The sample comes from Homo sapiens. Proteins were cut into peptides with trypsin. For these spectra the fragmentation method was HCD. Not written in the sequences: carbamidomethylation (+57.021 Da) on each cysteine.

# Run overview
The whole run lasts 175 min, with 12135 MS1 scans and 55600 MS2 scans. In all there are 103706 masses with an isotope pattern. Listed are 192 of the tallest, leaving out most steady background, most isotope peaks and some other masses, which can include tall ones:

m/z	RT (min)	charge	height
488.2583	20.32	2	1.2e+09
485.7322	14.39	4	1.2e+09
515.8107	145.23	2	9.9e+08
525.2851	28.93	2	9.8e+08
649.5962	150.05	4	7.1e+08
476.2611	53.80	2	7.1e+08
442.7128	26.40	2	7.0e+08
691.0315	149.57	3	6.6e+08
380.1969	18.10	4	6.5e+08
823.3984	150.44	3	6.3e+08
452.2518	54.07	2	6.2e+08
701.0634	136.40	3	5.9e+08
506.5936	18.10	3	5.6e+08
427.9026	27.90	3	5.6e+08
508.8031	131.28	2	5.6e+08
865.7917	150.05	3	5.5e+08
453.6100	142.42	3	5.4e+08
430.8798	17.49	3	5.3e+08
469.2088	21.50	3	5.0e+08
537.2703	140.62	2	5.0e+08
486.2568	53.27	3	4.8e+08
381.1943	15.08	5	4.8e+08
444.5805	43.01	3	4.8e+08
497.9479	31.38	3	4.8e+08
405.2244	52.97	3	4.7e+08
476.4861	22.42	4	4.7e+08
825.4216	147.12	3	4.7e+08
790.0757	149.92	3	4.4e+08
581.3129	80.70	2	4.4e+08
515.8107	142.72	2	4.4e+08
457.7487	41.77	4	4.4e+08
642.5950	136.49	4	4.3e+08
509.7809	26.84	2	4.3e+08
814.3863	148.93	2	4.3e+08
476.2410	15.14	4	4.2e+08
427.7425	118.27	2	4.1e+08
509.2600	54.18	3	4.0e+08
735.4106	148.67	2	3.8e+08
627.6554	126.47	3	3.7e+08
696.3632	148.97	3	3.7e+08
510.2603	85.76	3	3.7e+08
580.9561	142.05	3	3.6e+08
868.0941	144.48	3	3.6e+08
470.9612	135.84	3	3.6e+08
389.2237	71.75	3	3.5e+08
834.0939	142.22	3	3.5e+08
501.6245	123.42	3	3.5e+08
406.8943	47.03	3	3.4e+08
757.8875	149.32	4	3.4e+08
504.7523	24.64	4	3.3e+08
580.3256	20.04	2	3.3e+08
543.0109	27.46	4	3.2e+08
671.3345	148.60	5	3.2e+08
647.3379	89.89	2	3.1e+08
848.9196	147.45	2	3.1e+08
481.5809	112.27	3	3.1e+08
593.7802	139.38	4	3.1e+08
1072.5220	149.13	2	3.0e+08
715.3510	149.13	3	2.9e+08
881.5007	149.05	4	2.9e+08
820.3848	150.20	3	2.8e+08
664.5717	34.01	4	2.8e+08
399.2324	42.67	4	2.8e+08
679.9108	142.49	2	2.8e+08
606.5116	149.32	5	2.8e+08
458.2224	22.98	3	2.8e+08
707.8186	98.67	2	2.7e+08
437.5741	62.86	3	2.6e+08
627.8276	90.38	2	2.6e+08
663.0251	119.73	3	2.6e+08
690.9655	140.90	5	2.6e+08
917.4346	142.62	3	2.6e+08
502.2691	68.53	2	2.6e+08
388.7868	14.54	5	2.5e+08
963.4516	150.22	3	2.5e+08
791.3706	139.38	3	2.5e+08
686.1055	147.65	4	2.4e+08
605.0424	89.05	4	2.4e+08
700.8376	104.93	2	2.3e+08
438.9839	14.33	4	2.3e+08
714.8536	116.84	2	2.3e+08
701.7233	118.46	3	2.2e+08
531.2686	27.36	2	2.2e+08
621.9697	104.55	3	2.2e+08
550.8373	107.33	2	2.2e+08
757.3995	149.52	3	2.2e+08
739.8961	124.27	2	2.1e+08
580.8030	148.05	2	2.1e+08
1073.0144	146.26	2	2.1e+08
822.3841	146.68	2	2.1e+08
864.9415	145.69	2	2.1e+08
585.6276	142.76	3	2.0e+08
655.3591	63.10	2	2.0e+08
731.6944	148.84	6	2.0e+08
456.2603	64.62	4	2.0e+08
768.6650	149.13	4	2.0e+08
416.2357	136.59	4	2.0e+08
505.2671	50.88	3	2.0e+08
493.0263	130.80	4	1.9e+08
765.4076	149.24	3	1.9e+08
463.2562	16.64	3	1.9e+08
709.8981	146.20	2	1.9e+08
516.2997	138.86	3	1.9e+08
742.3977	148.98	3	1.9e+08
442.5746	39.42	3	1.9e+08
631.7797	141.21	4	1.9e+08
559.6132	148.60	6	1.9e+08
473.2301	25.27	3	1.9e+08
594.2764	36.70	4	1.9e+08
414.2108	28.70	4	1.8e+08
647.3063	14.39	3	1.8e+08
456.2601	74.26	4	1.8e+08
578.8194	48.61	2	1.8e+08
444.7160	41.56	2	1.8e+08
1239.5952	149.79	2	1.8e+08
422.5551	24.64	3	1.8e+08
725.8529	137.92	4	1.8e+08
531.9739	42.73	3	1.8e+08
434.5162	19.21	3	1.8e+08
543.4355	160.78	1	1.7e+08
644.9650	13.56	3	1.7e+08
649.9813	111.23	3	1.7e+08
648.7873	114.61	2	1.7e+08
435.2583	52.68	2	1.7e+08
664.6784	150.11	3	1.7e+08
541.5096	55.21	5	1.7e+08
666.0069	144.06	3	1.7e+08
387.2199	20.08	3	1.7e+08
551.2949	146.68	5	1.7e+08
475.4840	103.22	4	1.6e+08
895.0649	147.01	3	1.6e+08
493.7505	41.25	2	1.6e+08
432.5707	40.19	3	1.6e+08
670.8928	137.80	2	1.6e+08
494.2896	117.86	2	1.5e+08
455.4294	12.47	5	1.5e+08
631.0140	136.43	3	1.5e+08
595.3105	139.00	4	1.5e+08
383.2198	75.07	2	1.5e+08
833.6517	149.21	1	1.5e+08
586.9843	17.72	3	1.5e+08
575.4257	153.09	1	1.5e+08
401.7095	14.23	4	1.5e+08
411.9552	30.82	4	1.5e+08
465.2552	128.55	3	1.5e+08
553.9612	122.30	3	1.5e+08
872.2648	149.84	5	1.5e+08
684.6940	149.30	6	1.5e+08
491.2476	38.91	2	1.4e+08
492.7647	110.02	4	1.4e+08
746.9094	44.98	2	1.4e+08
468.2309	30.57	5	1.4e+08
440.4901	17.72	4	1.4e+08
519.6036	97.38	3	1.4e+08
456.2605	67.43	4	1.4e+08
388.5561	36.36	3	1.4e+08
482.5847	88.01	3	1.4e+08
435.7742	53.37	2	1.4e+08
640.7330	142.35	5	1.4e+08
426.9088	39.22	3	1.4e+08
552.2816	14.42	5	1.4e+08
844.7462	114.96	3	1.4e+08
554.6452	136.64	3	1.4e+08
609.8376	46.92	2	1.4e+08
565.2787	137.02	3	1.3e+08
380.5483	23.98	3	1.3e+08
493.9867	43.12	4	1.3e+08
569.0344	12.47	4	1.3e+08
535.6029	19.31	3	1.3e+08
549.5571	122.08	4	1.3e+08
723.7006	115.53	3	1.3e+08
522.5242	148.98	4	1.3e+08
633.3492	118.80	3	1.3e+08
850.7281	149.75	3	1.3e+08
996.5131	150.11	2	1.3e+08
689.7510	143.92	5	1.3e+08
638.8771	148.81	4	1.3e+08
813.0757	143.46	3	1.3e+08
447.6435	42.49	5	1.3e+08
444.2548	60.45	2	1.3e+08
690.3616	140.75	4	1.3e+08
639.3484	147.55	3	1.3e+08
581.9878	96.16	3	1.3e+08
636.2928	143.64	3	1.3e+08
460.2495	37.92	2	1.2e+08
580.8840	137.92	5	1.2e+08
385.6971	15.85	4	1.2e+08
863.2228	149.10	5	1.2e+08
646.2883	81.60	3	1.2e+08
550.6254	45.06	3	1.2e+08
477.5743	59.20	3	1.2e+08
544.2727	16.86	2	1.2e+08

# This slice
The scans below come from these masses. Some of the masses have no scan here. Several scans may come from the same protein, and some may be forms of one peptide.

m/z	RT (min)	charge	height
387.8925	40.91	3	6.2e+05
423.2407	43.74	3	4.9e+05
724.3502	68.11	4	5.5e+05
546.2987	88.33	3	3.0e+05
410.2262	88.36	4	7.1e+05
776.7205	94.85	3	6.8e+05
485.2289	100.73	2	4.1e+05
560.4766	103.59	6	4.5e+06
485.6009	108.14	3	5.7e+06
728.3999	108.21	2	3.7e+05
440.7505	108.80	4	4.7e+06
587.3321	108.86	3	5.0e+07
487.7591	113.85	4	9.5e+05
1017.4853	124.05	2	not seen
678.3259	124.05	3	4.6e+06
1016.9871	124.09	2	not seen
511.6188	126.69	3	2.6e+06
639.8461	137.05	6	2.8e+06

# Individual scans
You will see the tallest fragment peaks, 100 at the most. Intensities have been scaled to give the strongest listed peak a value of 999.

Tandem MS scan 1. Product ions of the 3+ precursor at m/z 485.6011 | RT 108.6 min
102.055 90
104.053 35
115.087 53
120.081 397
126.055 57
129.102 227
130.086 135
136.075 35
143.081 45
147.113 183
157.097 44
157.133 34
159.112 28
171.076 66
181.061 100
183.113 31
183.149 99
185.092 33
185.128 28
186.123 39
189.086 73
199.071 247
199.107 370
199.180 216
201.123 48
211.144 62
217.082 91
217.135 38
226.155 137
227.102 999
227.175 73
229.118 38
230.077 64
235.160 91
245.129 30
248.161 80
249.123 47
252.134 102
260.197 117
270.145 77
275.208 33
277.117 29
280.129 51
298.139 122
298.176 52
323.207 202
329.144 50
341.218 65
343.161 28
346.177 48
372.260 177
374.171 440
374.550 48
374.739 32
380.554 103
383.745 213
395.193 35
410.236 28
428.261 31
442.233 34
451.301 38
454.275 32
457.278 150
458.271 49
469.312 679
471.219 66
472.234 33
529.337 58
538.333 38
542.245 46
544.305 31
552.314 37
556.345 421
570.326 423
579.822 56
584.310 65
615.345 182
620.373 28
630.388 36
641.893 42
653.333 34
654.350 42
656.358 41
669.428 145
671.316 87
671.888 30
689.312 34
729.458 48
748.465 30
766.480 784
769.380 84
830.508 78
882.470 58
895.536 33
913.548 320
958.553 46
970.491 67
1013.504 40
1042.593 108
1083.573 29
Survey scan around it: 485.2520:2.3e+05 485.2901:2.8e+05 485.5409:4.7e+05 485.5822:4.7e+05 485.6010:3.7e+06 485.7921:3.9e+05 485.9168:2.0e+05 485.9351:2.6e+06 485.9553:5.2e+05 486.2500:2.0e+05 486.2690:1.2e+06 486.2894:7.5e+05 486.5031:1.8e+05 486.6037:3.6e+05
ID: ESVPEFPLSPPKK
Probability: 99%
Explained peaks: 102.055: a(1); 120.081: imm F; 129.102: y(1)-H2O; 130.086: y(1)-NH3; 147.113: y(1); 157.097: internal-SP-CO; 183.113: internal-LS-H2O; 183.149: internal-PL-CO; 185.092: internal-SP; 189.086: a(2); 199.071: b(2)-H2O; 199.107: internal-PE-CO; 201.123: internal-LS; 211.144: internal-PL; 217.082: b(2); 217.135: internal-FP-CO; 226.155: internal-PK; 227.102: internal-PE; 235.160: y(4)^2; 245.129: internal-FP; 249.123: internal-EF-CO; 275.208: y(2); 277.117: internal-EF; 298.139: b(3)-H2O; 298.176: internal-PLS; 323.207: internal-PPK; 372.260: y(3); 374.171: internal-PEF; 374.739: y(7)-H2O^2; 380.554: y(10)^3; 383.745: y(7)^2; 395.193: b(4)-H2O; 410.236: internal-SPPK; 451.301: y(4)-H2O; 457.278: y(8)^2; 469.312: y(4); 471.219: internal-PEFP; 538.333: y(5)-H2O; 542.245: b(5); 556.345: y(5); 570.326: y(10)^2; 584.310: internal-PEFPL; 620.373: internal-PLSPPK; 669.428: y(6); 689.312: b(6); 748.465: y(7)-H2O; 766.480: y(7); 895.536: y(8)-H2O; 913.548: y(8); 1042.593: y(9)
Further peaks fit a co-eluting peptide: LDNVMLDAEGHIK (3+), giving 229.118: b(2); 260.197: y(2); 343.161: b(3); 454.275: y(4); 769.380: y(7); 882.470: y(8); 1013.504: y(9)

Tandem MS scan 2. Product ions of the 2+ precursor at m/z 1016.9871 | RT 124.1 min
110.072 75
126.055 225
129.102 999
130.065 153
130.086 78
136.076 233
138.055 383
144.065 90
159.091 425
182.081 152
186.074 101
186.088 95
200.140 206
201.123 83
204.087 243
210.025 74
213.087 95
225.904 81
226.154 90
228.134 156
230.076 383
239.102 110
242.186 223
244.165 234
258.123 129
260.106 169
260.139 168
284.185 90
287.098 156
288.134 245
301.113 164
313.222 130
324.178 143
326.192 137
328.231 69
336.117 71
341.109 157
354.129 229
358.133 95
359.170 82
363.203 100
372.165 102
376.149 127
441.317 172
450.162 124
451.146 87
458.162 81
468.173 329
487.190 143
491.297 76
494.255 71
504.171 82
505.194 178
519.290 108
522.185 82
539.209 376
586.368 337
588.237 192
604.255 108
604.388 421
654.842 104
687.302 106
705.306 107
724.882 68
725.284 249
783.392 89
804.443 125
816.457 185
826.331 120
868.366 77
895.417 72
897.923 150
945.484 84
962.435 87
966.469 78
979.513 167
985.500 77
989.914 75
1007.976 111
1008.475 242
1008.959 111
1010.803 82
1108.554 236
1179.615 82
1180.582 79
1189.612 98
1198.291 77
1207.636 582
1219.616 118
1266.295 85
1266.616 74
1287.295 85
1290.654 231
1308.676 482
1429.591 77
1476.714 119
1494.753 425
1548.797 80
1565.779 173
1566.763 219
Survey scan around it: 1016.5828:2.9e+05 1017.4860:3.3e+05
ID: IKAKYPDYEVTWANDGY
Probability: 99%
Explained peaks: 136.076: imm Y; 159.091: imm W; 182.081: y(1); 186.088: internal-AN; 200.140: internal-KA; 201.123: internal-VT; 213.087: internal-PD; 230.076: internal-ND; 239.102: y(2); 242.186: b(2); 258.123: internal-WA; 260.139: internal-TW-CO; 287.098: internal-NDG; 288.134: internal-TW; 301.113: internal-AND; 313.222: b(3); 328.231: internal-KAK; 336.117: y(3)-H2O; 354.129: y(3); 358.133: internal-ANDG; 359.170: internal-TWA; 363.203: internal-AKY; 372.165: internal-WAN; 376.149: internal-YPD; 441.317: b(4); 450.162: y(4)-H2O; 451.146: y(4)-NH3; 468.173: y(4); 487.190: internal-WAND; 491.297: internal-KAKY; 505.194: internal-PDYE; 522.185: y(5)-NH3; 539.209: y(5); 586.368: b(5)-H2O; 604.255: internal-PDYEV; 604.388: b(5); 654.842: b(11)^2; 705.306: internal-PDYEVT; 725.284: y(6); 783.392: b(13)^2; 816.457: b(7); 826.331: y(7); 897.923: b(15)^2; 979.513: b(8); 1007.976: precursor-H2O^2; 1008.475: precursor-NH3^2; 1108.554: b(9); 1189.612: b(10)-H2O; 1207.636: b(10); 1290.654: b(11)-H2O; 1308.676: b(11); 1429.591: y(12); 1494.753: b(12); 1548.797: b(13)-NH3; 1565.779: b(13)

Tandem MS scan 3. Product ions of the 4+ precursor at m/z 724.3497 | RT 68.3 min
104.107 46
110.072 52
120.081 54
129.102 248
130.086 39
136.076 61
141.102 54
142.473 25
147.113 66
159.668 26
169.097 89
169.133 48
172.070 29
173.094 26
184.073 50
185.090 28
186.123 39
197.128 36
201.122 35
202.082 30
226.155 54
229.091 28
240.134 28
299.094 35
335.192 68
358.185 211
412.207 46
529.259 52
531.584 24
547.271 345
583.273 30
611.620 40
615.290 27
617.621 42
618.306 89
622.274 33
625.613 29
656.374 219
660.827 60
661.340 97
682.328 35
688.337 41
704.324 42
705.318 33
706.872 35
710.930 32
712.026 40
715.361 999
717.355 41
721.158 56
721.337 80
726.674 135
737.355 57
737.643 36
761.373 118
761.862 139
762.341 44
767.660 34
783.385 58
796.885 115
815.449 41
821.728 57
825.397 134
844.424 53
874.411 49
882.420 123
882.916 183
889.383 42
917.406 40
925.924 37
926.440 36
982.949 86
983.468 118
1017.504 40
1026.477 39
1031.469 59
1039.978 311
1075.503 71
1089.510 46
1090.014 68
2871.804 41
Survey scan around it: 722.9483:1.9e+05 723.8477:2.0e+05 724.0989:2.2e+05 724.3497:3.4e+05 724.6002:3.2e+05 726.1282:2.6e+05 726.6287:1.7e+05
ID: IRSLADYRTEDSNAGNSGGNVPAPDSTK selected as M+2
Probability: 99%
Explained peaks: 129.102: y(1)-H2O; 130.086: y(1)-NH3; 136.076: imm Y; 141.102: internal-PA-CO; 147.113: y(1); 169.097: internal-PA; 169.133: internal-VP-CO; 172.070: internal-GN; 184.073: internal-SN-H2O; 197.128: internal-VP; 201.122: internal-SL; 202.082: internal-SN; 229.091: internal-GGN; 335.192: y(3); 358.185: y(7)^2; 529.259: y(5)-H2O; 531.584: b(14)^3; 547.271: y(5); 617.621: b(17)^3; 618.306: y(6); 656.374: b(6); 660.827: b(11)^2; 715.361: y(7); 726.674: b(21)^3; 761.373: b(13)^2; 796.885: b(14)^2; 825.397: b(15)^2; 882.420: b(16)^2; 882.916: b(16)^2 M+1; 917.406: b(17)-NH3^2; 925.924: b(17)^2; 982.949: b(19)^2; 1031.469: b(20)-NH3^2; 1039.978: b(20)^2; 1089.510: b(21)^2; 1090.014: b(21)^2 M+1

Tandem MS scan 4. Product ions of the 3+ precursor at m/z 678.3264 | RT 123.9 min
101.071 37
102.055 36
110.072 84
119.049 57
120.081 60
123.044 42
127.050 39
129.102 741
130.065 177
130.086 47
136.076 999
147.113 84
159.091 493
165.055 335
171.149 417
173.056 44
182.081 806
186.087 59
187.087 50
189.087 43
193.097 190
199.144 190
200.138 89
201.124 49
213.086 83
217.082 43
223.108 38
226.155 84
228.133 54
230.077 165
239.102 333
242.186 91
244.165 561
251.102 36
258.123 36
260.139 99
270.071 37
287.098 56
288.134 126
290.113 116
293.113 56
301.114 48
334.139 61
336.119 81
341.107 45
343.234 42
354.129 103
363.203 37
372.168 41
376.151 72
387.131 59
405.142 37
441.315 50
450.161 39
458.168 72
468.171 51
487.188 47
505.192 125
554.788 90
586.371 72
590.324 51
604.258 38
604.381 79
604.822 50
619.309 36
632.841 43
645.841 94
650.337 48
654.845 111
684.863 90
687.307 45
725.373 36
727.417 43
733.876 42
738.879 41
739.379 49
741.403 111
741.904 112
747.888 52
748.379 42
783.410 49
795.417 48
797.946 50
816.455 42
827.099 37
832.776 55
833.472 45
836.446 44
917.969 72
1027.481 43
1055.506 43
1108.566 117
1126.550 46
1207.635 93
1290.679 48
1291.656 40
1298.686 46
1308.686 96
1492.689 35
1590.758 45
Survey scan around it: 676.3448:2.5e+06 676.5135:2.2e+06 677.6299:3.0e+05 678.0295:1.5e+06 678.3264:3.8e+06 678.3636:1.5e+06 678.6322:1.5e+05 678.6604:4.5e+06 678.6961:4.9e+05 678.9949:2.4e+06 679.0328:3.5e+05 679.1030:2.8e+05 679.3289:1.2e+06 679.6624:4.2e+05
The same neutral mass as scan 2, in a different charge state and at about the same time. Recurring here: that scan's b(9), b(10), b(11), b(11)^2, y(1), y(2), y(3) and y(4).
ID: IKAKYPDYEVTWANDGY
Probability: 99%
Explained peaks: 102.055: imm E; 136.076: imm Y; 159.091: imm W; 182.081: y(1); 239.102: y(2); 242.186: b(2); 287.098: internal-NDG; 301.114: internal-AND; 336.119: y(3)-H2O; 354.129: y(3); 363.203: internal-AKY; 372.168: internal-WAN; 376.151: internal-YPD; 441.315: b(4); 450.161: y(4)-H2O; 468.171: y(4); 505.192: internal-PDYE; 554.788: b(9)^2; 586.371: b(5)-H2O; 604.258: internal-PDYEV; 604.381: b(5); 645.841: b(11)-H2O^2; 654.845: b(11)^2; 738.879: b(12)-H2O^2; 739.379: b(12)-H2O^2 M+1; 747.888: b(12)^2; 783.410: b(13)^2; 816.455: b(7); 1108.566: b(9); 1207.635: b(10); 1290.679: b(11)-H2O; 1291.656: b(11)-NH3; 1308.686: b(11)

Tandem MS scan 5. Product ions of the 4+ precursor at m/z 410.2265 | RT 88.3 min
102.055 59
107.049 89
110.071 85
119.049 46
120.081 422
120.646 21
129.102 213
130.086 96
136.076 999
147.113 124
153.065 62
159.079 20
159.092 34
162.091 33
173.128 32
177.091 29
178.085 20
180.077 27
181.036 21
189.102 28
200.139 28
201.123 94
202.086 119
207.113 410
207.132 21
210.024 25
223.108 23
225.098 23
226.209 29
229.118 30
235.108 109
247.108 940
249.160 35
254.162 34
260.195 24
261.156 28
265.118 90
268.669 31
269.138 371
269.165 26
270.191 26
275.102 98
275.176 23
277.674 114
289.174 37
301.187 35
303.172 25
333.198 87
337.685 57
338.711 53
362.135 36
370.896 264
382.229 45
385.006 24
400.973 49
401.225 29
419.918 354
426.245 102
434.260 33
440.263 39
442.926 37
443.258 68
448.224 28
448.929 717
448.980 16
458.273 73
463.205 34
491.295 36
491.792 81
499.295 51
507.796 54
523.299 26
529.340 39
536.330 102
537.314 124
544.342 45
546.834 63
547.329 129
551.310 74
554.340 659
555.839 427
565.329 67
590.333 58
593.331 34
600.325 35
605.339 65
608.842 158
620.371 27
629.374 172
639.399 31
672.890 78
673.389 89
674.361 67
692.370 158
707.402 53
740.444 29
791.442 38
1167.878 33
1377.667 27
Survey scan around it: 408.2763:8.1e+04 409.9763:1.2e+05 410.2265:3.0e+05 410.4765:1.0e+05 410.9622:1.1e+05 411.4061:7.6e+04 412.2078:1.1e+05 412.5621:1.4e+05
ID: EYSFLRTSVPRGPK selected as M+1
Probability: 99%
Explained peaks: 102.055: a(1); 120.081: imm F; 129.102: y(1)-H2O; 130.086: y(1)-NH3; 136.076: imm Y; 147.113: y(1); 207.113: internal-SF-CO; 235.108: internal-SF; 254.162: internal-PR; 265.118: a(2); 270.191: internal-LR; 275.102: b(2)-H2O; 277.674: y(5)^2; 301.187: y(3); 333.198: y(9)^3; 362.135: b(3)-H2O; 370.896: y(10)^3; 419.918: y(11)^3; 440.263: y(4)-NH3; 448.929: y(12)^3; 458.273: internal-LRTS; 499.295: y(9)^2; 537.314: y(5)-NH3; 546.834: y(10)-H2O^2; 547.329: y(10)-NH3^2; 554.340: y(5); 555.839: y(10)^2; 620.371: y(11)-H2O^2; 629.374: y(11)^2; 672.890: y(12)^2; 673.389: y(12)^2 M+1; 740.444: y(7)

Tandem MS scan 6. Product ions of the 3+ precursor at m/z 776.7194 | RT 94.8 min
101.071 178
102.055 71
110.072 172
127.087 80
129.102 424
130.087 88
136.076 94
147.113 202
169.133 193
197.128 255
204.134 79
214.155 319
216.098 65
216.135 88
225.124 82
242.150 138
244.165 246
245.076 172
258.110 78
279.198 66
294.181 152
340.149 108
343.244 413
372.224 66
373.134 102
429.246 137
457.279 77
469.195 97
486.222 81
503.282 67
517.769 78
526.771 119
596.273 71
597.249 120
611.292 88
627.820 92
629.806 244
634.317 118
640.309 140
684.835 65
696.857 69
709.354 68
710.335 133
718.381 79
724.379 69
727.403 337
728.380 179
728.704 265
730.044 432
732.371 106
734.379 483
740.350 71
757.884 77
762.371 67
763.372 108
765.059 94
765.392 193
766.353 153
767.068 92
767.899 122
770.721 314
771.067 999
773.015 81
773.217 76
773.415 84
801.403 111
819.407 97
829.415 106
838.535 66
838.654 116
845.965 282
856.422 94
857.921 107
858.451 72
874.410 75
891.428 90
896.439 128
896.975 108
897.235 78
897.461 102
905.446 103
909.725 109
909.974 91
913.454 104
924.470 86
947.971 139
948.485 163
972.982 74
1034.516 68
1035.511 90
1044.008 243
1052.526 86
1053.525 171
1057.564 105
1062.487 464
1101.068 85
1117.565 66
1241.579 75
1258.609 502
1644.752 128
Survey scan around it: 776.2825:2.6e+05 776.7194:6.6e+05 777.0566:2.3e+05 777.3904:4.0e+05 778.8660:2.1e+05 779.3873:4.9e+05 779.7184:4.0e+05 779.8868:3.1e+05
ID: QLDEQLSKQPVGNQEMENLK
Probability: 99%
Explained peaks: 101.071: a(1); 102.055: imm E; 129.102: y(1)-H2O; 130.087: y(1)-NH3; 147.113: y(1); 214.155: a(2); 225.124: b(2)-NH3; 242.150: b(2); 340.149: b(3)-NH3; 373.134: internal-DEQ; 457.279: internal-QLSK; 469.195: b(4)-NH3; 486.222: b(4); 503.282: y(4); 526.771: b(9)-H2O^2; 596.273: b(5)-H2O; 597.249: b(5)-NH3; 629.806: y(11)^2; 634.317: y(5); 684.835: y(12)-H2O^2; 709.354: b(6)-H2O; 710.335: b(6)-NH3; 757.884: y(13)^2; 763.372: y(6); 770.721: precursor-H2O^3; 801.403: y(14)^2; 891.428: y(7); 924.470: b(8)-H2O; 1044.008: y(18)^2; 1052.526: b(9)-H2O; 1053.525: b(9)-NH3; 1062.487: y(9); 1241.579: y(11)-NH3; 1258.609: y(11)

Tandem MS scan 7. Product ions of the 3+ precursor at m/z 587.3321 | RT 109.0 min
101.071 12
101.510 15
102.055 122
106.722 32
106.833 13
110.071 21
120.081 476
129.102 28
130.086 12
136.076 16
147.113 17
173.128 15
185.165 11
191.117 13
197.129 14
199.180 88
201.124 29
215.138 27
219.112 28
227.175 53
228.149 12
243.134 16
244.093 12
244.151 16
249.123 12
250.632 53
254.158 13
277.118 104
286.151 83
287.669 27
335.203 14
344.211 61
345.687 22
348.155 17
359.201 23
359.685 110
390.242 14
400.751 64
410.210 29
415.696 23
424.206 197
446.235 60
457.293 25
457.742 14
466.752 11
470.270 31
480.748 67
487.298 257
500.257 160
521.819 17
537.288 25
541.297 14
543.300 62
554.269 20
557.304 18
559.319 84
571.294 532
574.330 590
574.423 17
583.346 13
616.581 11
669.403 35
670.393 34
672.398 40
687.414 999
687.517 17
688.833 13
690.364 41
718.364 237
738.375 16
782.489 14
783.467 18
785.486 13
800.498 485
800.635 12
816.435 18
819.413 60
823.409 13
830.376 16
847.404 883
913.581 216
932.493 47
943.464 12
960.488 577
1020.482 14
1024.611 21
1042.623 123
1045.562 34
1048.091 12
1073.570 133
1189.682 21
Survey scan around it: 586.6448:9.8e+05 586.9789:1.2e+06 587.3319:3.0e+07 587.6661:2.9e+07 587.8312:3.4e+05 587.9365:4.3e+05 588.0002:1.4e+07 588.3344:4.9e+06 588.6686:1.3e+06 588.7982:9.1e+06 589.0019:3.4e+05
ID: RASGQAFELILSPRSK
Probability: 99%
Explained peaks: 101.071: imm Q; 102.055: imm E; 120.081: imm F; 129.102: y(1)-H2O; 130.086: y(1)-NH3; 147.113: y(1); 173.128: internal-LS-CO; 191.117: internal-AF-CO; 199.180: internal-LI-CO; 201.124: internal-LS; 215.138: internal-EL-CO; 219.112: internal-AF; 227.175: internal-LI; 243.134: internal-EL; 244.151: y(4)^2; 249.123: internal-FE-CO; 250.632: b(5)^2; 277.118: internal-FE; 286.151: b(6)^2; 287.669: y(5)^2; 335.203: y(6)-H2O^2; 344.211: y(6)^2; 348.155: internal-AFE; 359.685: b(7)^2; 390.242: y(3); 400.751: y(7)^2; 415.696: b(8)-NH3^2; 424.206: b(8)^2; 457.293: y(8)^2; 470.270: y(4)-NH3; 480.748: b(9)^2; 487.298: y(4); 500.257: b(5); 521.819: y(9)^2; 537.288: b(10)^2; 543.300: a(6); 554.269: b(6)-NH3; 557.304: y(5)-NH3; 571.294: b(6); 574.330: y(5); 669.403: y(6)-H2O; 670.393: y(6)-NH3; 687.414: y(6); 690.364: a(7); 718.364: b(7); 782.489: y(7)-H2O; 783.467: y(7)-NH3; 800.498: y(7); 819.413: a(8); 830.376: b(8)-NH3; 847.404: b(8); 913.581: y(8); 932.493: a(9); 943.464: b(9)-NH3; 960.488: b(9); 1024.611: y(9)-H2O; 1042.623: y(9); 1073.570: b(10); 1189.682: y(10)

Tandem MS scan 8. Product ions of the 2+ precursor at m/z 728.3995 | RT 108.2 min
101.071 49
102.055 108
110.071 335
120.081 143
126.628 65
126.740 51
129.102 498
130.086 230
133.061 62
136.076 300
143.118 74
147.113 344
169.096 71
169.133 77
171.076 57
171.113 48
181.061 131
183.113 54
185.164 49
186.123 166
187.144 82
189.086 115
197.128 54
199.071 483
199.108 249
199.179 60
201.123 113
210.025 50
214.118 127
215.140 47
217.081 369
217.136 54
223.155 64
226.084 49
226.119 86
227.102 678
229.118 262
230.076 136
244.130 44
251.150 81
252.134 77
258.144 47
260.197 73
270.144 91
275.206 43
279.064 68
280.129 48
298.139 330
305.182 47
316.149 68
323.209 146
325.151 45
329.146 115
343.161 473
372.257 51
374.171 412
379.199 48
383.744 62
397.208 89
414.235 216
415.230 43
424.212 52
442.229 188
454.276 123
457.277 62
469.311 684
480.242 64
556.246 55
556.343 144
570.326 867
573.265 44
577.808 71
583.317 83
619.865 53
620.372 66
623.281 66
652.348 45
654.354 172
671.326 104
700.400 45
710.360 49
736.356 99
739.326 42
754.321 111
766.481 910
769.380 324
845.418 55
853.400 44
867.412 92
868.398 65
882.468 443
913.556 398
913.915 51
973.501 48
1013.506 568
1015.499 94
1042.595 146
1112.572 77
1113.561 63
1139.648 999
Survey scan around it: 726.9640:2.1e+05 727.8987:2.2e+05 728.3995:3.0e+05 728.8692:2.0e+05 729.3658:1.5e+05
ID: ESVPEFPLSPPKK selected as M+1
Probability: 99%
Explained peaks: 102.055: a(1); 120.081: imm F; 129.102: y(1)-H2O; 130.086: y(1)-NH3; 147.113: y(1); 169.133: internal-VP-CO; 183.113: internal-LS-H2O; 189.086: a(2); 197.128: internal-VP; 199.071: b(2)-H2O; 199.108: internal-PE-CO; 201.123: internal-LS; 217.081: b(2); 227.102: internal-PE; 275.206: y(2); 298.139: b(3)-H2O; 316.149: b(3); 323.209: internal-PPK; 372.257: y(3); 374.171: internal-PEF; 383.744: y(7)^2; 457.277: y(8)^2; 469.311: y(4); 556.343: y(5); 570.326: y(10)^2; 619.865: y(11)^2; 620.372: internal-PLSPPK; 766.481: y(7); 913.556: y(8); 1042.595: y(9); 1139.648: y(10)

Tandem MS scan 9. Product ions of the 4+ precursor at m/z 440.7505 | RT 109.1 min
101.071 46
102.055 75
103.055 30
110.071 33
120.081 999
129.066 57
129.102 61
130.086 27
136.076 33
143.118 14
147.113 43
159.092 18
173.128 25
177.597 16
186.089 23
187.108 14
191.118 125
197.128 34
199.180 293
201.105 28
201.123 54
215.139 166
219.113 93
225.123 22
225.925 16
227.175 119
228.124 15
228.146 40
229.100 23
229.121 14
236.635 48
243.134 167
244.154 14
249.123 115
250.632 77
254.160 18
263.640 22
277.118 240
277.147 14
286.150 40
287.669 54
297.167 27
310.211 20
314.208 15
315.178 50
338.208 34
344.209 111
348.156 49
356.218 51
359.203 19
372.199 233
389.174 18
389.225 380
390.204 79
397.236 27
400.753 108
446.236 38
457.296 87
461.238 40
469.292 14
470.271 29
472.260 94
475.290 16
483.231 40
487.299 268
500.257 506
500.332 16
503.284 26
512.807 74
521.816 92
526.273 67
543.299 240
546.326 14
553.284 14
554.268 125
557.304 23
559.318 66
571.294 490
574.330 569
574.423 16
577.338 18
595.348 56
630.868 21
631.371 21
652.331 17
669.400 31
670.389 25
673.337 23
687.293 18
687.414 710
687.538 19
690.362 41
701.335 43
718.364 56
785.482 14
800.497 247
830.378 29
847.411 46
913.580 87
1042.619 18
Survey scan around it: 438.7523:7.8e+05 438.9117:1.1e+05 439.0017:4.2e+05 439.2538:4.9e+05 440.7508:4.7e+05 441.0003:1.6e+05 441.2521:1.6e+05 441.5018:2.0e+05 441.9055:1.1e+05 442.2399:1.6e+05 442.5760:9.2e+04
Same neutral mass as scan 7, at another charge and at about the same time. Recurring here: that scan's y(6), y(6)^2, y(7), y(7)^2, y(8), y(8)^2, y(9) and y(9)^2.
ID: RASGQAFELILSPRSK
Probability: 99%
Explained peaks: 101.071: imm Q; 102.055: imm E; 120.081: imm F; 129.102: y(1)-H2O; 130.086: y(1)-NH3; 147.113: y(1); 173.128: internal-LS-CO; 177.597: b(4)-H2O^2; 191.118: internal-AF-CO; 199.180: internal-LI-CO; 201.123: internal-LS; 215.139: internal-EL-CO; 219.113: internal-AF; 225.123: internal-EL-H2O; 227.175: internal-LI; 228.146: b(2); 243.134: internal-EL; 244.154: y(4)^2; 249.123: internal-FE-CO; 250.632: b(5)^2; 254.160: internal-PR; 277.118: internal-FE; 277.147: b(6)-H2O^2; 286.150: b(6)^2; 287.669: y(5)^2; 297.167: b(3)-H2O; 314.208: internal-ILS; 315.178: b(3); 338.208: internal-ELI-H2O; 344.209: y(6)^2; 348.156: internal-AFE; 356.218: internal-ELI; 372.199: b(4); 390.204: internal-FEL; 397.236: y(10)^3; 400.753: y(7)^2; 457.296: y(8)^2; 461.238: internal-AFEL; 469.292: y(4)-H2O; 470.271: y(4)-NH3; 472.260: a(5); 483.231: b(5)-NH3; 487.299: y(4); 500.257: b(5); 503.284: internal-FELI; 512.807: y(9)-H2O^2; 521.816: y(9)^2; 543.299: a(6); 553.284: b(6)-H2O; 554.268: b(6)-NH3; 557.304: y(5)-NH3; 571.294: b(6); 574.330: y(5); 595.348: y(10)^2; 630.868: y(11)^2; 631.371: y(11)^2 M+1; 669.400: y(6)-H2O; 670.389: y(6)-NH3; 687.414: y(6); 701.335: b(7)-NH3; 718.364: b(7); 800.497: y(7); 830.378: b(8)-NH3; 847.411: b(8); 913.580: y(8); 1042.619: y(9)

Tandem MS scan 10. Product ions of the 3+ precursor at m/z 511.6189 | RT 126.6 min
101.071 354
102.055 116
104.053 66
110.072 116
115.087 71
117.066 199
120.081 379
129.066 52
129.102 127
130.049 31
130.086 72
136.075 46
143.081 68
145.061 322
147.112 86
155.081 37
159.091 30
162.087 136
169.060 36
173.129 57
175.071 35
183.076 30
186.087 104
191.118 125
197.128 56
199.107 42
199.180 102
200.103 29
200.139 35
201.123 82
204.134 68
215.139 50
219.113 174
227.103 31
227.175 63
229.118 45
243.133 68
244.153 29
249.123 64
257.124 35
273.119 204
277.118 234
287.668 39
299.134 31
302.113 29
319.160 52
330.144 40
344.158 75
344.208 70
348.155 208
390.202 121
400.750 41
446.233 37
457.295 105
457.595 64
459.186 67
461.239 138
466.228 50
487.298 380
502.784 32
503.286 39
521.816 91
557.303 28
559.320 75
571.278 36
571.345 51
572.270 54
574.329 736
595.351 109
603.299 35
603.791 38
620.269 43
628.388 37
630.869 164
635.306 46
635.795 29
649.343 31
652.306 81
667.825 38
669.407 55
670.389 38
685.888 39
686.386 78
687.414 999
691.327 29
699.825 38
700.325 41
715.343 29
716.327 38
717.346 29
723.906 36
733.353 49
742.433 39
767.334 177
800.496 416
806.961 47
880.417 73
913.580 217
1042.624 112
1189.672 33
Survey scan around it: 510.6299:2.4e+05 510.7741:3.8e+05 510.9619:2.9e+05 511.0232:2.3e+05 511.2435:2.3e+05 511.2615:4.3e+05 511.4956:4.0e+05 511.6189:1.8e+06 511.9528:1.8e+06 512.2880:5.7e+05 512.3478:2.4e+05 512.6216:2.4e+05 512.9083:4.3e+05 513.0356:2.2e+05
Against scan 9, this peptide measures about 227.14 Da lighter. Recurring here: that scan's y(7), y(7)^2, y(8), y(8)^2, y(9), y(9)^2, y(10)^2 and y(11)^2. Shifted by that mass: scan 9's b(4) to 145.061 (b(2) here), b(5) to 273.119 (b(3) here), b(6) to 344.158 (b(4) here), b(8) to 620.269 (b(6) here).
ID: SGQAFELILSPRSK
Probability: 99%
Explained peaks: 101.071: imm Q; 102.055: imm E; 117.066: a(2); 120.081: imm F; 129.102: y(1)-H2O; 130.086: y(1)-NH3; 145.061: b(2); 147.112: y(1); 173.129: internal-LS-CO; 186.087: internal-GQ; 191.118: internal-AF-CO; 199.180: internal-LI-CO; 200.103: internal-QA; 201.123: internal-LS; 215.139: internal-EL-CO; 219.113: internal-AF; 227.175: internal-LI; 243.133: internal-EL; 244.153: y(4)^2; 249.123: internal-FE-CO; 257.124: internal-GQA; 273.119: b(3); 277.118: internal-FE; 287.668: y(5)^2; 330.144: internal-AFE-H2O; 344.158: b(4); 344.208: y(6)^2; 348.155: internal-AFE; 390.202: internal-FEL; 400.750: y(7)^2; 457.295: y(8)^2; 461.239: internal-AFEL; 487.298: y(4); 503.286: internal-FELI; 521.816: y(9)^2; 557.303: y(5)-NH3; 574.329: y(5); 595.351: y(10)^2; 620.269: b(6); 630.869: y(11)^2; 669.407: y(6)-H2O; 670.389: y(6)-NH3; 685.888: y(12)-H2O^2; 686.386: y(12)-NH3^2; 687.414: y(6); 715.343: b(7)-H2O; 716.327: b(7)-NH3; 733.353: b(7); 800.496: y(7); 913.580: y(8); 1042.624: y(9)

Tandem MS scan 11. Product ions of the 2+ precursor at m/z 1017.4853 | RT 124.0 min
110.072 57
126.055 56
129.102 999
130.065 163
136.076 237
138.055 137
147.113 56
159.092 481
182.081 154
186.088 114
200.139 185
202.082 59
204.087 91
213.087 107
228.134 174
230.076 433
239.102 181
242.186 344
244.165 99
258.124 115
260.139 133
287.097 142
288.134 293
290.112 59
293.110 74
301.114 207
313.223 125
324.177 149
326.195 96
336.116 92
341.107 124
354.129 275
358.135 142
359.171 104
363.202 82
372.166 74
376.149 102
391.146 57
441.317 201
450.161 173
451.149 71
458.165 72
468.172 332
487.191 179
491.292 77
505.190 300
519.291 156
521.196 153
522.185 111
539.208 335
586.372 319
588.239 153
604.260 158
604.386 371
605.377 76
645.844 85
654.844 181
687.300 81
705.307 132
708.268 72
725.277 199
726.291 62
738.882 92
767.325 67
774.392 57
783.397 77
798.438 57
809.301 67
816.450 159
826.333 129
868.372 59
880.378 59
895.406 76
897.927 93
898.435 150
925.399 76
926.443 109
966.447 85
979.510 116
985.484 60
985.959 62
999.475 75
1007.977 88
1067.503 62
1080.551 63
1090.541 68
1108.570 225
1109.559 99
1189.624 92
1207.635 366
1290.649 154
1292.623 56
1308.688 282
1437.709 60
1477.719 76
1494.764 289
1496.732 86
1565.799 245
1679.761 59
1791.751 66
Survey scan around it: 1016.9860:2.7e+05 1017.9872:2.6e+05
ID: IKAKYPDYEVTWANDGY selected as M+1
Probability: 99%
Explained peaks: 136.076: imm Y; 159.092: imm W; 182.081: y(1); 186.088: internal-AN; 200.139: internal-KA; 202.082: internal-ND-CO; 213.087: internal-PD; 230.076: internal-ND; 239.102: y(2); 242.186: b(2); 258.124: internal-WA; 260.139: internal-TW-CO; 287.097: internal-NDG; 288.134: internal-TW; 293.110: internal-YE; 301.114: internal-AND; 313.223: b(3); 336.116: y(3)-H2O; 354.129: y(3); 358.135: internal-ANDG; 359.171: internal-TWA; 363.202: internal-AKY; 372.166: internal-WAN; 376.149: internal-YPD; 441.317: b(4); 450.161: y(4)-H2O; 451.149: y(4)-NH3; 468.172: y(4); 487.191: internal-WAND; 491.292: internal-KAKY; 505.190: internal-PDYE; 521.196: y(5)-H2O; 522.185: y(5)-NH3; 539.208: y(5); 586.372: b(5)-H2O; 604.260: internal-PDYEV; 604.386: b(5); 645.844: b(11)-H2O^2; 654.844: b(11)^2; 705.307: internal-PDYEVT; 708.268: y(6)-NH3; 725.277: y(6); 738.882: b(12)-H2O^2; 774.392: b(13)-H2O^2; 783.397: b(13)^2; 798.438: b(7)-H2O; 809.301: y(7)-NH3; 816.450: b(7); 826.333: y(7); 897.927: b(15)^2; 898.435: b(15)^2 M+1; 925.399: y(8); 926.443: b(16)^2; 979.510: b(8); 1007.977: precursor-H2O^2; 1090.541: b(9)-H2O; 1108.570: b(9); 1189.624: b(10)-H2O; 1207.635: b(10); 1290.649: b(11)-H2O; 1308.688: b(11); 1477.719: b(12)-NH3; 1494.764: b(12); 1565.799: b(13); 1791.751: y(15)

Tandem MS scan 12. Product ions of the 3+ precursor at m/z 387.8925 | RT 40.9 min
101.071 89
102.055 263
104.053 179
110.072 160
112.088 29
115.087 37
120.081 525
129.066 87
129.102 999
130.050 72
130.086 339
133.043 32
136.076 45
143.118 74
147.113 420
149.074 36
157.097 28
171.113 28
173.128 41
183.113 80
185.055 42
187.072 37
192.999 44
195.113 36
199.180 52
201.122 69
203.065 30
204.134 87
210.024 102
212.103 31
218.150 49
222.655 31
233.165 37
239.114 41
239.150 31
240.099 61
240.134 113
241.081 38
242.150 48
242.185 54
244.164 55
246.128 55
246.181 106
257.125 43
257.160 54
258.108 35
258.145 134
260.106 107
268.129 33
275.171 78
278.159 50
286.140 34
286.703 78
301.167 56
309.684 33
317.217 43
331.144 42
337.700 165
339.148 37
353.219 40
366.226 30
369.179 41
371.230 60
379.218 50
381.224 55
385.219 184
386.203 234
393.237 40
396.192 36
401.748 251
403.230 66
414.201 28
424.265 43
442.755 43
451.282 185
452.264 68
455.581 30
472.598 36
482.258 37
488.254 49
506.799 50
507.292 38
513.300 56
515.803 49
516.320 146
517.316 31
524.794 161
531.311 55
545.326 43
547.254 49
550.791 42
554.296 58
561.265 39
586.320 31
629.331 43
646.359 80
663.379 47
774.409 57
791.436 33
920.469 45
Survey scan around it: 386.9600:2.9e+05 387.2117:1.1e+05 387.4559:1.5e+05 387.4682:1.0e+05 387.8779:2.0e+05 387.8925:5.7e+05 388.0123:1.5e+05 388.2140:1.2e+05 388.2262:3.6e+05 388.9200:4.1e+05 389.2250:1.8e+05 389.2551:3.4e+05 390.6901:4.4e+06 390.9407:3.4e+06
ID: IKEQFLQQK
Probability: 99%
Explained peaks: 101.071: imm Q; 102.055: imm E; 120.081: imm F; 129.102: y(1)-H2O; 130.086: y(1)-NH3; 147.113: y(1); 242.185: b(2); 257.160: y(2)-H2O; 258.145: y(2)-NH3; 275.171: y(2); 353.219: b(3)-H2O; 371.230: b(3); 385.219: y(3)-H2O; 386.203: y(3)-NH3; 403.230: y(3); 482.258: b(4)-NH3; 516.320: y(4); 524.794: y(8)^2; 629.331: b(5)-NH3; 646.359: b(5); 663.379: y(5); 774.409: y(6)-NH3; 791.436: y(6); 920.469: y(7)

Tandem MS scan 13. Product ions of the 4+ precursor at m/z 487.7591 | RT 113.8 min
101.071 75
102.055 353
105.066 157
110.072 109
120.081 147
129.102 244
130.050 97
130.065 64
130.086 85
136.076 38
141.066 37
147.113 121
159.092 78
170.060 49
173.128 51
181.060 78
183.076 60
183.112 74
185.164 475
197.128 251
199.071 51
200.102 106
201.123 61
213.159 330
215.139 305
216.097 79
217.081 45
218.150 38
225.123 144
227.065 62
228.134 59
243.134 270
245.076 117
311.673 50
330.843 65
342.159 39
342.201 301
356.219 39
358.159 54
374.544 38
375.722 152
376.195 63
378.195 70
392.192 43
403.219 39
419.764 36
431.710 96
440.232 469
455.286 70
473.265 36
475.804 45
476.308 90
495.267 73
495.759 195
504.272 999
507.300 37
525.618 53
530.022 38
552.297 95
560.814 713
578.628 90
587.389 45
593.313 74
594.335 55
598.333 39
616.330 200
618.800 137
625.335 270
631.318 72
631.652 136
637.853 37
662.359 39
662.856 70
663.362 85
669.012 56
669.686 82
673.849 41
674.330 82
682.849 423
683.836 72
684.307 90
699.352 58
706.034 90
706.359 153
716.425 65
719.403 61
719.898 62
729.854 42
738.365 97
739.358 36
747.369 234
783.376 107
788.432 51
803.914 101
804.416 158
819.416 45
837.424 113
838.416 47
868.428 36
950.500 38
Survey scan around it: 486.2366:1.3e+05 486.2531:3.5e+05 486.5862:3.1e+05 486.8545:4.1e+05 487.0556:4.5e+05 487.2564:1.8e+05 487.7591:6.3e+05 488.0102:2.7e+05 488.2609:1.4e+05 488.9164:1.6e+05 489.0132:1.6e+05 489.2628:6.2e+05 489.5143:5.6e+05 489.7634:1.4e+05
ID: VLELEDELQESRGFRK
Probability: 99%
Explained peaks: 101.071: imm Q; 102.055: imm E; 120.081: imm F; 129.102: y(1)-H2O; 130.086: y(1)-NH3; 147.113: y(1); 185.164: a(2); 199.071: internal-ES-H2O; 213.159: b(2); 215.139: internal-LE-CO; 217.081: internal-ES; 225.123: internal-LE-H2O; 227.065: internal-ED-H2O; 243.134: internal-LE; 245.076: internal-ED; 342.201: b(3); 356.219: internal-LEL; 358.159: internal-LED; 375.722: y(6)^2; 455.286: b(4); 495.267: y(8)-H2O^2; 495.759: y(8)-NH3^2; 504.272: y(8)^2; 507.300: y(4); 552.297: y(9)-NH3^2; 560.814: y(9)^2; 616.330: y(10)-H2O^2; 625.335: y(10)^2; 673.849: y(11)-H2O^2; 674.330: y(11)-NH3^2; 682.849: y(11)^2; 699.352: b(6); 738.365: y(12)-H2O^2; 747.369: y(12)^2; 803.914: y(13)^2; 804.416: y(13)^2 M+1; 868.428: y(14)^2

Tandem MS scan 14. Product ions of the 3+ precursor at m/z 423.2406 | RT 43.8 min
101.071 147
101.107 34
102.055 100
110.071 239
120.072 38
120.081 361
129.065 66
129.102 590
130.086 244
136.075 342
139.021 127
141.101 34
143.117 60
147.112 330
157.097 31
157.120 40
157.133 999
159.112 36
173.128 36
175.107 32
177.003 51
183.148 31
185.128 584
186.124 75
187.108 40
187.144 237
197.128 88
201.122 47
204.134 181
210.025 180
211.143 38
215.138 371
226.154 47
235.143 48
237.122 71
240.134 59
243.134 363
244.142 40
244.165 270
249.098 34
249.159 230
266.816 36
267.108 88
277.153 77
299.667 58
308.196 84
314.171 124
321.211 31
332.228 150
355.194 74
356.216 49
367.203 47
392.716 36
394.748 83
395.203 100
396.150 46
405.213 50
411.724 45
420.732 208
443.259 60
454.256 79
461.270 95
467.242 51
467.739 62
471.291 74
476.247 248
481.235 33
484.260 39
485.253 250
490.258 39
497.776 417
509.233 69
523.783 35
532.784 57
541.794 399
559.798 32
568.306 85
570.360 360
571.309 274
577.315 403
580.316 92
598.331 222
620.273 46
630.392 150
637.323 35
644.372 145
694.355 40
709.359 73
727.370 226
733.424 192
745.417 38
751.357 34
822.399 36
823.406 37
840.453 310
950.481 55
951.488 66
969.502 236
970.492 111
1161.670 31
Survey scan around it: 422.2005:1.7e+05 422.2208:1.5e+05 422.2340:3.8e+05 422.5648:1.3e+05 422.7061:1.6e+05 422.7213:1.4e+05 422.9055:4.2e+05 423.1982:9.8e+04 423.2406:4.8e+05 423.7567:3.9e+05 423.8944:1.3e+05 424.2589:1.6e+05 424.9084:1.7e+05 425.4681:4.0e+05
ID: LALELEHEKGK selected as M+1
Probability: 99%
Explained peaks: 101.107: imm K; 102.055: imm E; 110.071: imm H; 129.102: y(1)-H2O; 130.086: y(1)-NH3; 147.112: y(1); 157.133: a(2); 185.128: b(2); 186.124: y(2)-H2O; 187.108: y(2)-NH3; 204.134: y(2); 215.138: internal-LE-CO; 243.134: internal-LE; 249.098: internal-EH-H2O; 267.108: internal-EH; 299.667: y(5)^2; 314.171: internal-ALE; 332.228: y(3); 356.216: internal-LEL; 395.203: internal-HEK; 396.150: internal-EHE; 411.724: y(7)-H2O^2; 420.732: y(7)^2; 443.259: y(4)-H2O; 461.270: y(4); 476.247: y(8)-H2O^2; 485.253: y(8)^2; 509.233: internal-ELEH; 523.783: b(9)-NH3^2; 532.784: y(9)-H2O^2; 541.794: y(9)^2; 568.306: y(10)-H2O^2; 577.315: y(10)^2; 580.316: y(5)-H2O; 598.331: y(5); 709.359: y(6)-H2O; 727.370: y(6); 840.453: y(7); 951.488: y(8)-H2O; 969.502: y(8)

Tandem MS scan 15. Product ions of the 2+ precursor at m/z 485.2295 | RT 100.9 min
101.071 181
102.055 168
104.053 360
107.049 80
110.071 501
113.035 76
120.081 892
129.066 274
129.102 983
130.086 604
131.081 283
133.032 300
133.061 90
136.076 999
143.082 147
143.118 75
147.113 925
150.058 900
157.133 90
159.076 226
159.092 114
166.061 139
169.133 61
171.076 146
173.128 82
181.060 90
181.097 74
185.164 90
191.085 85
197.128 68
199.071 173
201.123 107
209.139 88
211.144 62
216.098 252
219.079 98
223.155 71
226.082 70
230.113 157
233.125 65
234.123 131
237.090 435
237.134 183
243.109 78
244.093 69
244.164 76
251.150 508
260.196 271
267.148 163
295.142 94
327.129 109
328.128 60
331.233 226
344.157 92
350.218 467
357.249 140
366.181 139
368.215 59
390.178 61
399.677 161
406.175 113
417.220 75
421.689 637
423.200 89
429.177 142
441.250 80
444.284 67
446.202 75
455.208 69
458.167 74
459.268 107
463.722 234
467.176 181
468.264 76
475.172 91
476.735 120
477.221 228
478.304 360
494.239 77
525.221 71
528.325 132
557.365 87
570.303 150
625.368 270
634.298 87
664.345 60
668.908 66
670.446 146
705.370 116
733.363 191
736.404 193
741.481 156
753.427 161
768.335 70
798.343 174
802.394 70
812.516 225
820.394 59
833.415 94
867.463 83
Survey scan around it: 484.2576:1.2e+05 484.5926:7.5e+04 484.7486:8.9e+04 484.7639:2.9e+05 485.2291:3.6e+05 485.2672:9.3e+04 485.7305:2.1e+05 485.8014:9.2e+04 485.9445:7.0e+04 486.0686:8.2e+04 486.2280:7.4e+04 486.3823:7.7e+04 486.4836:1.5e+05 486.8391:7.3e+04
ID: IHVYGYSM
Probability: 98%
Explained peaks: 104.053: imm M; 110.071: imm H; 136.076: imm Y; 150.058: y(1); 219.079: y(2)-H2O; 223.155: a(2); 237.090: y(2); 251.150: b(2); 350.218: b(3); 570.303: b(5); 705.370: a(6); 733.363: b(6); 802.394: b(7)-H2O; 820.394: b(7)

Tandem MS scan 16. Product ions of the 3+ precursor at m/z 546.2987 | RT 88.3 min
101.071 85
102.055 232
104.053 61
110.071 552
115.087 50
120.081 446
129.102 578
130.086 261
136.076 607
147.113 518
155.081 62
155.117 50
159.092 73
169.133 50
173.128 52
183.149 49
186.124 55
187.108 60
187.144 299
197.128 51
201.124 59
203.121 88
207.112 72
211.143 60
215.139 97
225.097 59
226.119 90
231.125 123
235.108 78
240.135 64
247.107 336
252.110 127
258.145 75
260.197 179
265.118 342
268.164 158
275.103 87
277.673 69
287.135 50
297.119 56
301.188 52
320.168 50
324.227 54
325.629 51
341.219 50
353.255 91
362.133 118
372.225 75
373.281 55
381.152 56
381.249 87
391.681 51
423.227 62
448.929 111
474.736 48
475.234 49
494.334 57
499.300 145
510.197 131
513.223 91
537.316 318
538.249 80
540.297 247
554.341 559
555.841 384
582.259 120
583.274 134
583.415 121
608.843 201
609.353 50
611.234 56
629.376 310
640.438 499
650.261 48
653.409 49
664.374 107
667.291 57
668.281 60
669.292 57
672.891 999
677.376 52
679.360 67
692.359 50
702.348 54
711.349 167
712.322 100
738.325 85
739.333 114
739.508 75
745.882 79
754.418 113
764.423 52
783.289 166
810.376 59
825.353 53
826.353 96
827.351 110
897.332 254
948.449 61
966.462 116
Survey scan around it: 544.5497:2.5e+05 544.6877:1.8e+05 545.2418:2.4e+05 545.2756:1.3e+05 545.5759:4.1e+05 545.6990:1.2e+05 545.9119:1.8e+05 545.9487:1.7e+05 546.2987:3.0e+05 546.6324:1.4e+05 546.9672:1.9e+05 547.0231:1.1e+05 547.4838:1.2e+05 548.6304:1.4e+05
ID: EYSFLRTSVPRGPK
Probability: 99%
Explained peaks: 102.055: a(1); 120.081: imm F; 129.102: y(1)-H2O; 130.086: y(1)-NH3; 136.076: imm Y; 147.113: y(1); 155.081: internal-GP; 169.133: internal-VP-CO; 187.108: internal-SV; 197.128: internal-VP; 207.112: internal-SF-CO; 235.108: internal-SF; 265.118: a(2); 275.103: b(2)-H2O; 277.673: y(5)^2; 301.188: y(3); 362.133: b(3)-H2O; 448.929: y(12)^3; 499.300: y(9)^2; 537.316: y(5)-NH3; 540.297: precursor-H2O^3; 554.341: y(5); 555.841: y(10)^2; 629.376: y(11)^2; 653.409: y(6); 664.374: y(12)-NH3^2; 672.891: y(12)^2; 754.418: y(13)^2; 966.462: b(8)-H2O
Further peaks fit a co-eluting peptide: HNEETGDNVGPLIIK (3+), giving 252.110: b(2); 260.197: y(2); 373.281: y(3); 381.152: b(3); 510.197: b(4); 583.415: y(5); 640.438: y(6); 739.508: y(7); 783.289: b(7); 897.332: b(8)

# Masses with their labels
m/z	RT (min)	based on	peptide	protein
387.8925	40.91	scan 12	IKEQFLQQK	GOLGA3
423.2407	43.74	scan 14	LALELEHEKGK selected as M+1	GOLGA3
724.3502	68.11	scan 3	IRSLADYRTEDSNAGNSGGNVPAPDSTK selected as M+2	GOLGA3
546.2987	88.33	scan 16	EYSFLRTSVPRGPK	GOLGA3
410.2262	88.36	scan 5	EYSFLRTSVPRGPK selected as M+1	GOLGA3
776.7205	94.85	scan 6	QLDEQLSKQPVGNQEMENLK	GOLGA3
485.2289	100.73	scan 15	IHVYGYSM	PHPT1
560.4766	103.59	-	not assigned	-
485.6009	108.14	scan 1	ESVPEFPLSPPKK	STMN1
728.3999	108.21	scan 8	ESVPEFPLSPPKK selected as M+1	STMN1
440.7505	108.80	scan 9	RASGQAFELILSPRSK	STMN1
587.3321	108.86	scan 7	RASGQAFELILSPRSK	STMN1
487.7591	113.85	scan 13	VLELEDELQESRGFRK	GOLGA3
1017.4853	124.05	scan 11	IKAKYPDYEVTWANDGY selected as M+1	PHPT1
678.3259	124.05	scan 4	IKAKYPDYEVTWANDGY	PHPT1
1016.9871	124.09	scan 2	IKAKYPDYEVTWANDGY	PHPT1
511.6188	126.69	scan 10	SGQAFELILSPRSK	STMN1
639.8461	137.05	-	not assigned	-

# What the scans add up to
- Scans 1, 7, 8, 9 and 10: 3 peptides of Stathmin (STMN1, P16949). These scans cover residues 14-42 of its 149 residues.
- Scans 2, 4, 11 and 15: 2 peptides of 14 kDa phosphohistidine phosphatase (PHPT1, Q9NRX4). These scans cover residues 88-95 and 109-125 of its 125 residues.
- Scans 3, 5, 6, 12, 13, 14 and 16: 6 peptides of Golgin subfamily A member 3 (GOLGA3, Q08378). These scans cover residues 209-222, 243-270, 841-849, 1083-1098, 1110-1120 and 1271-1290 of its 1498 residues.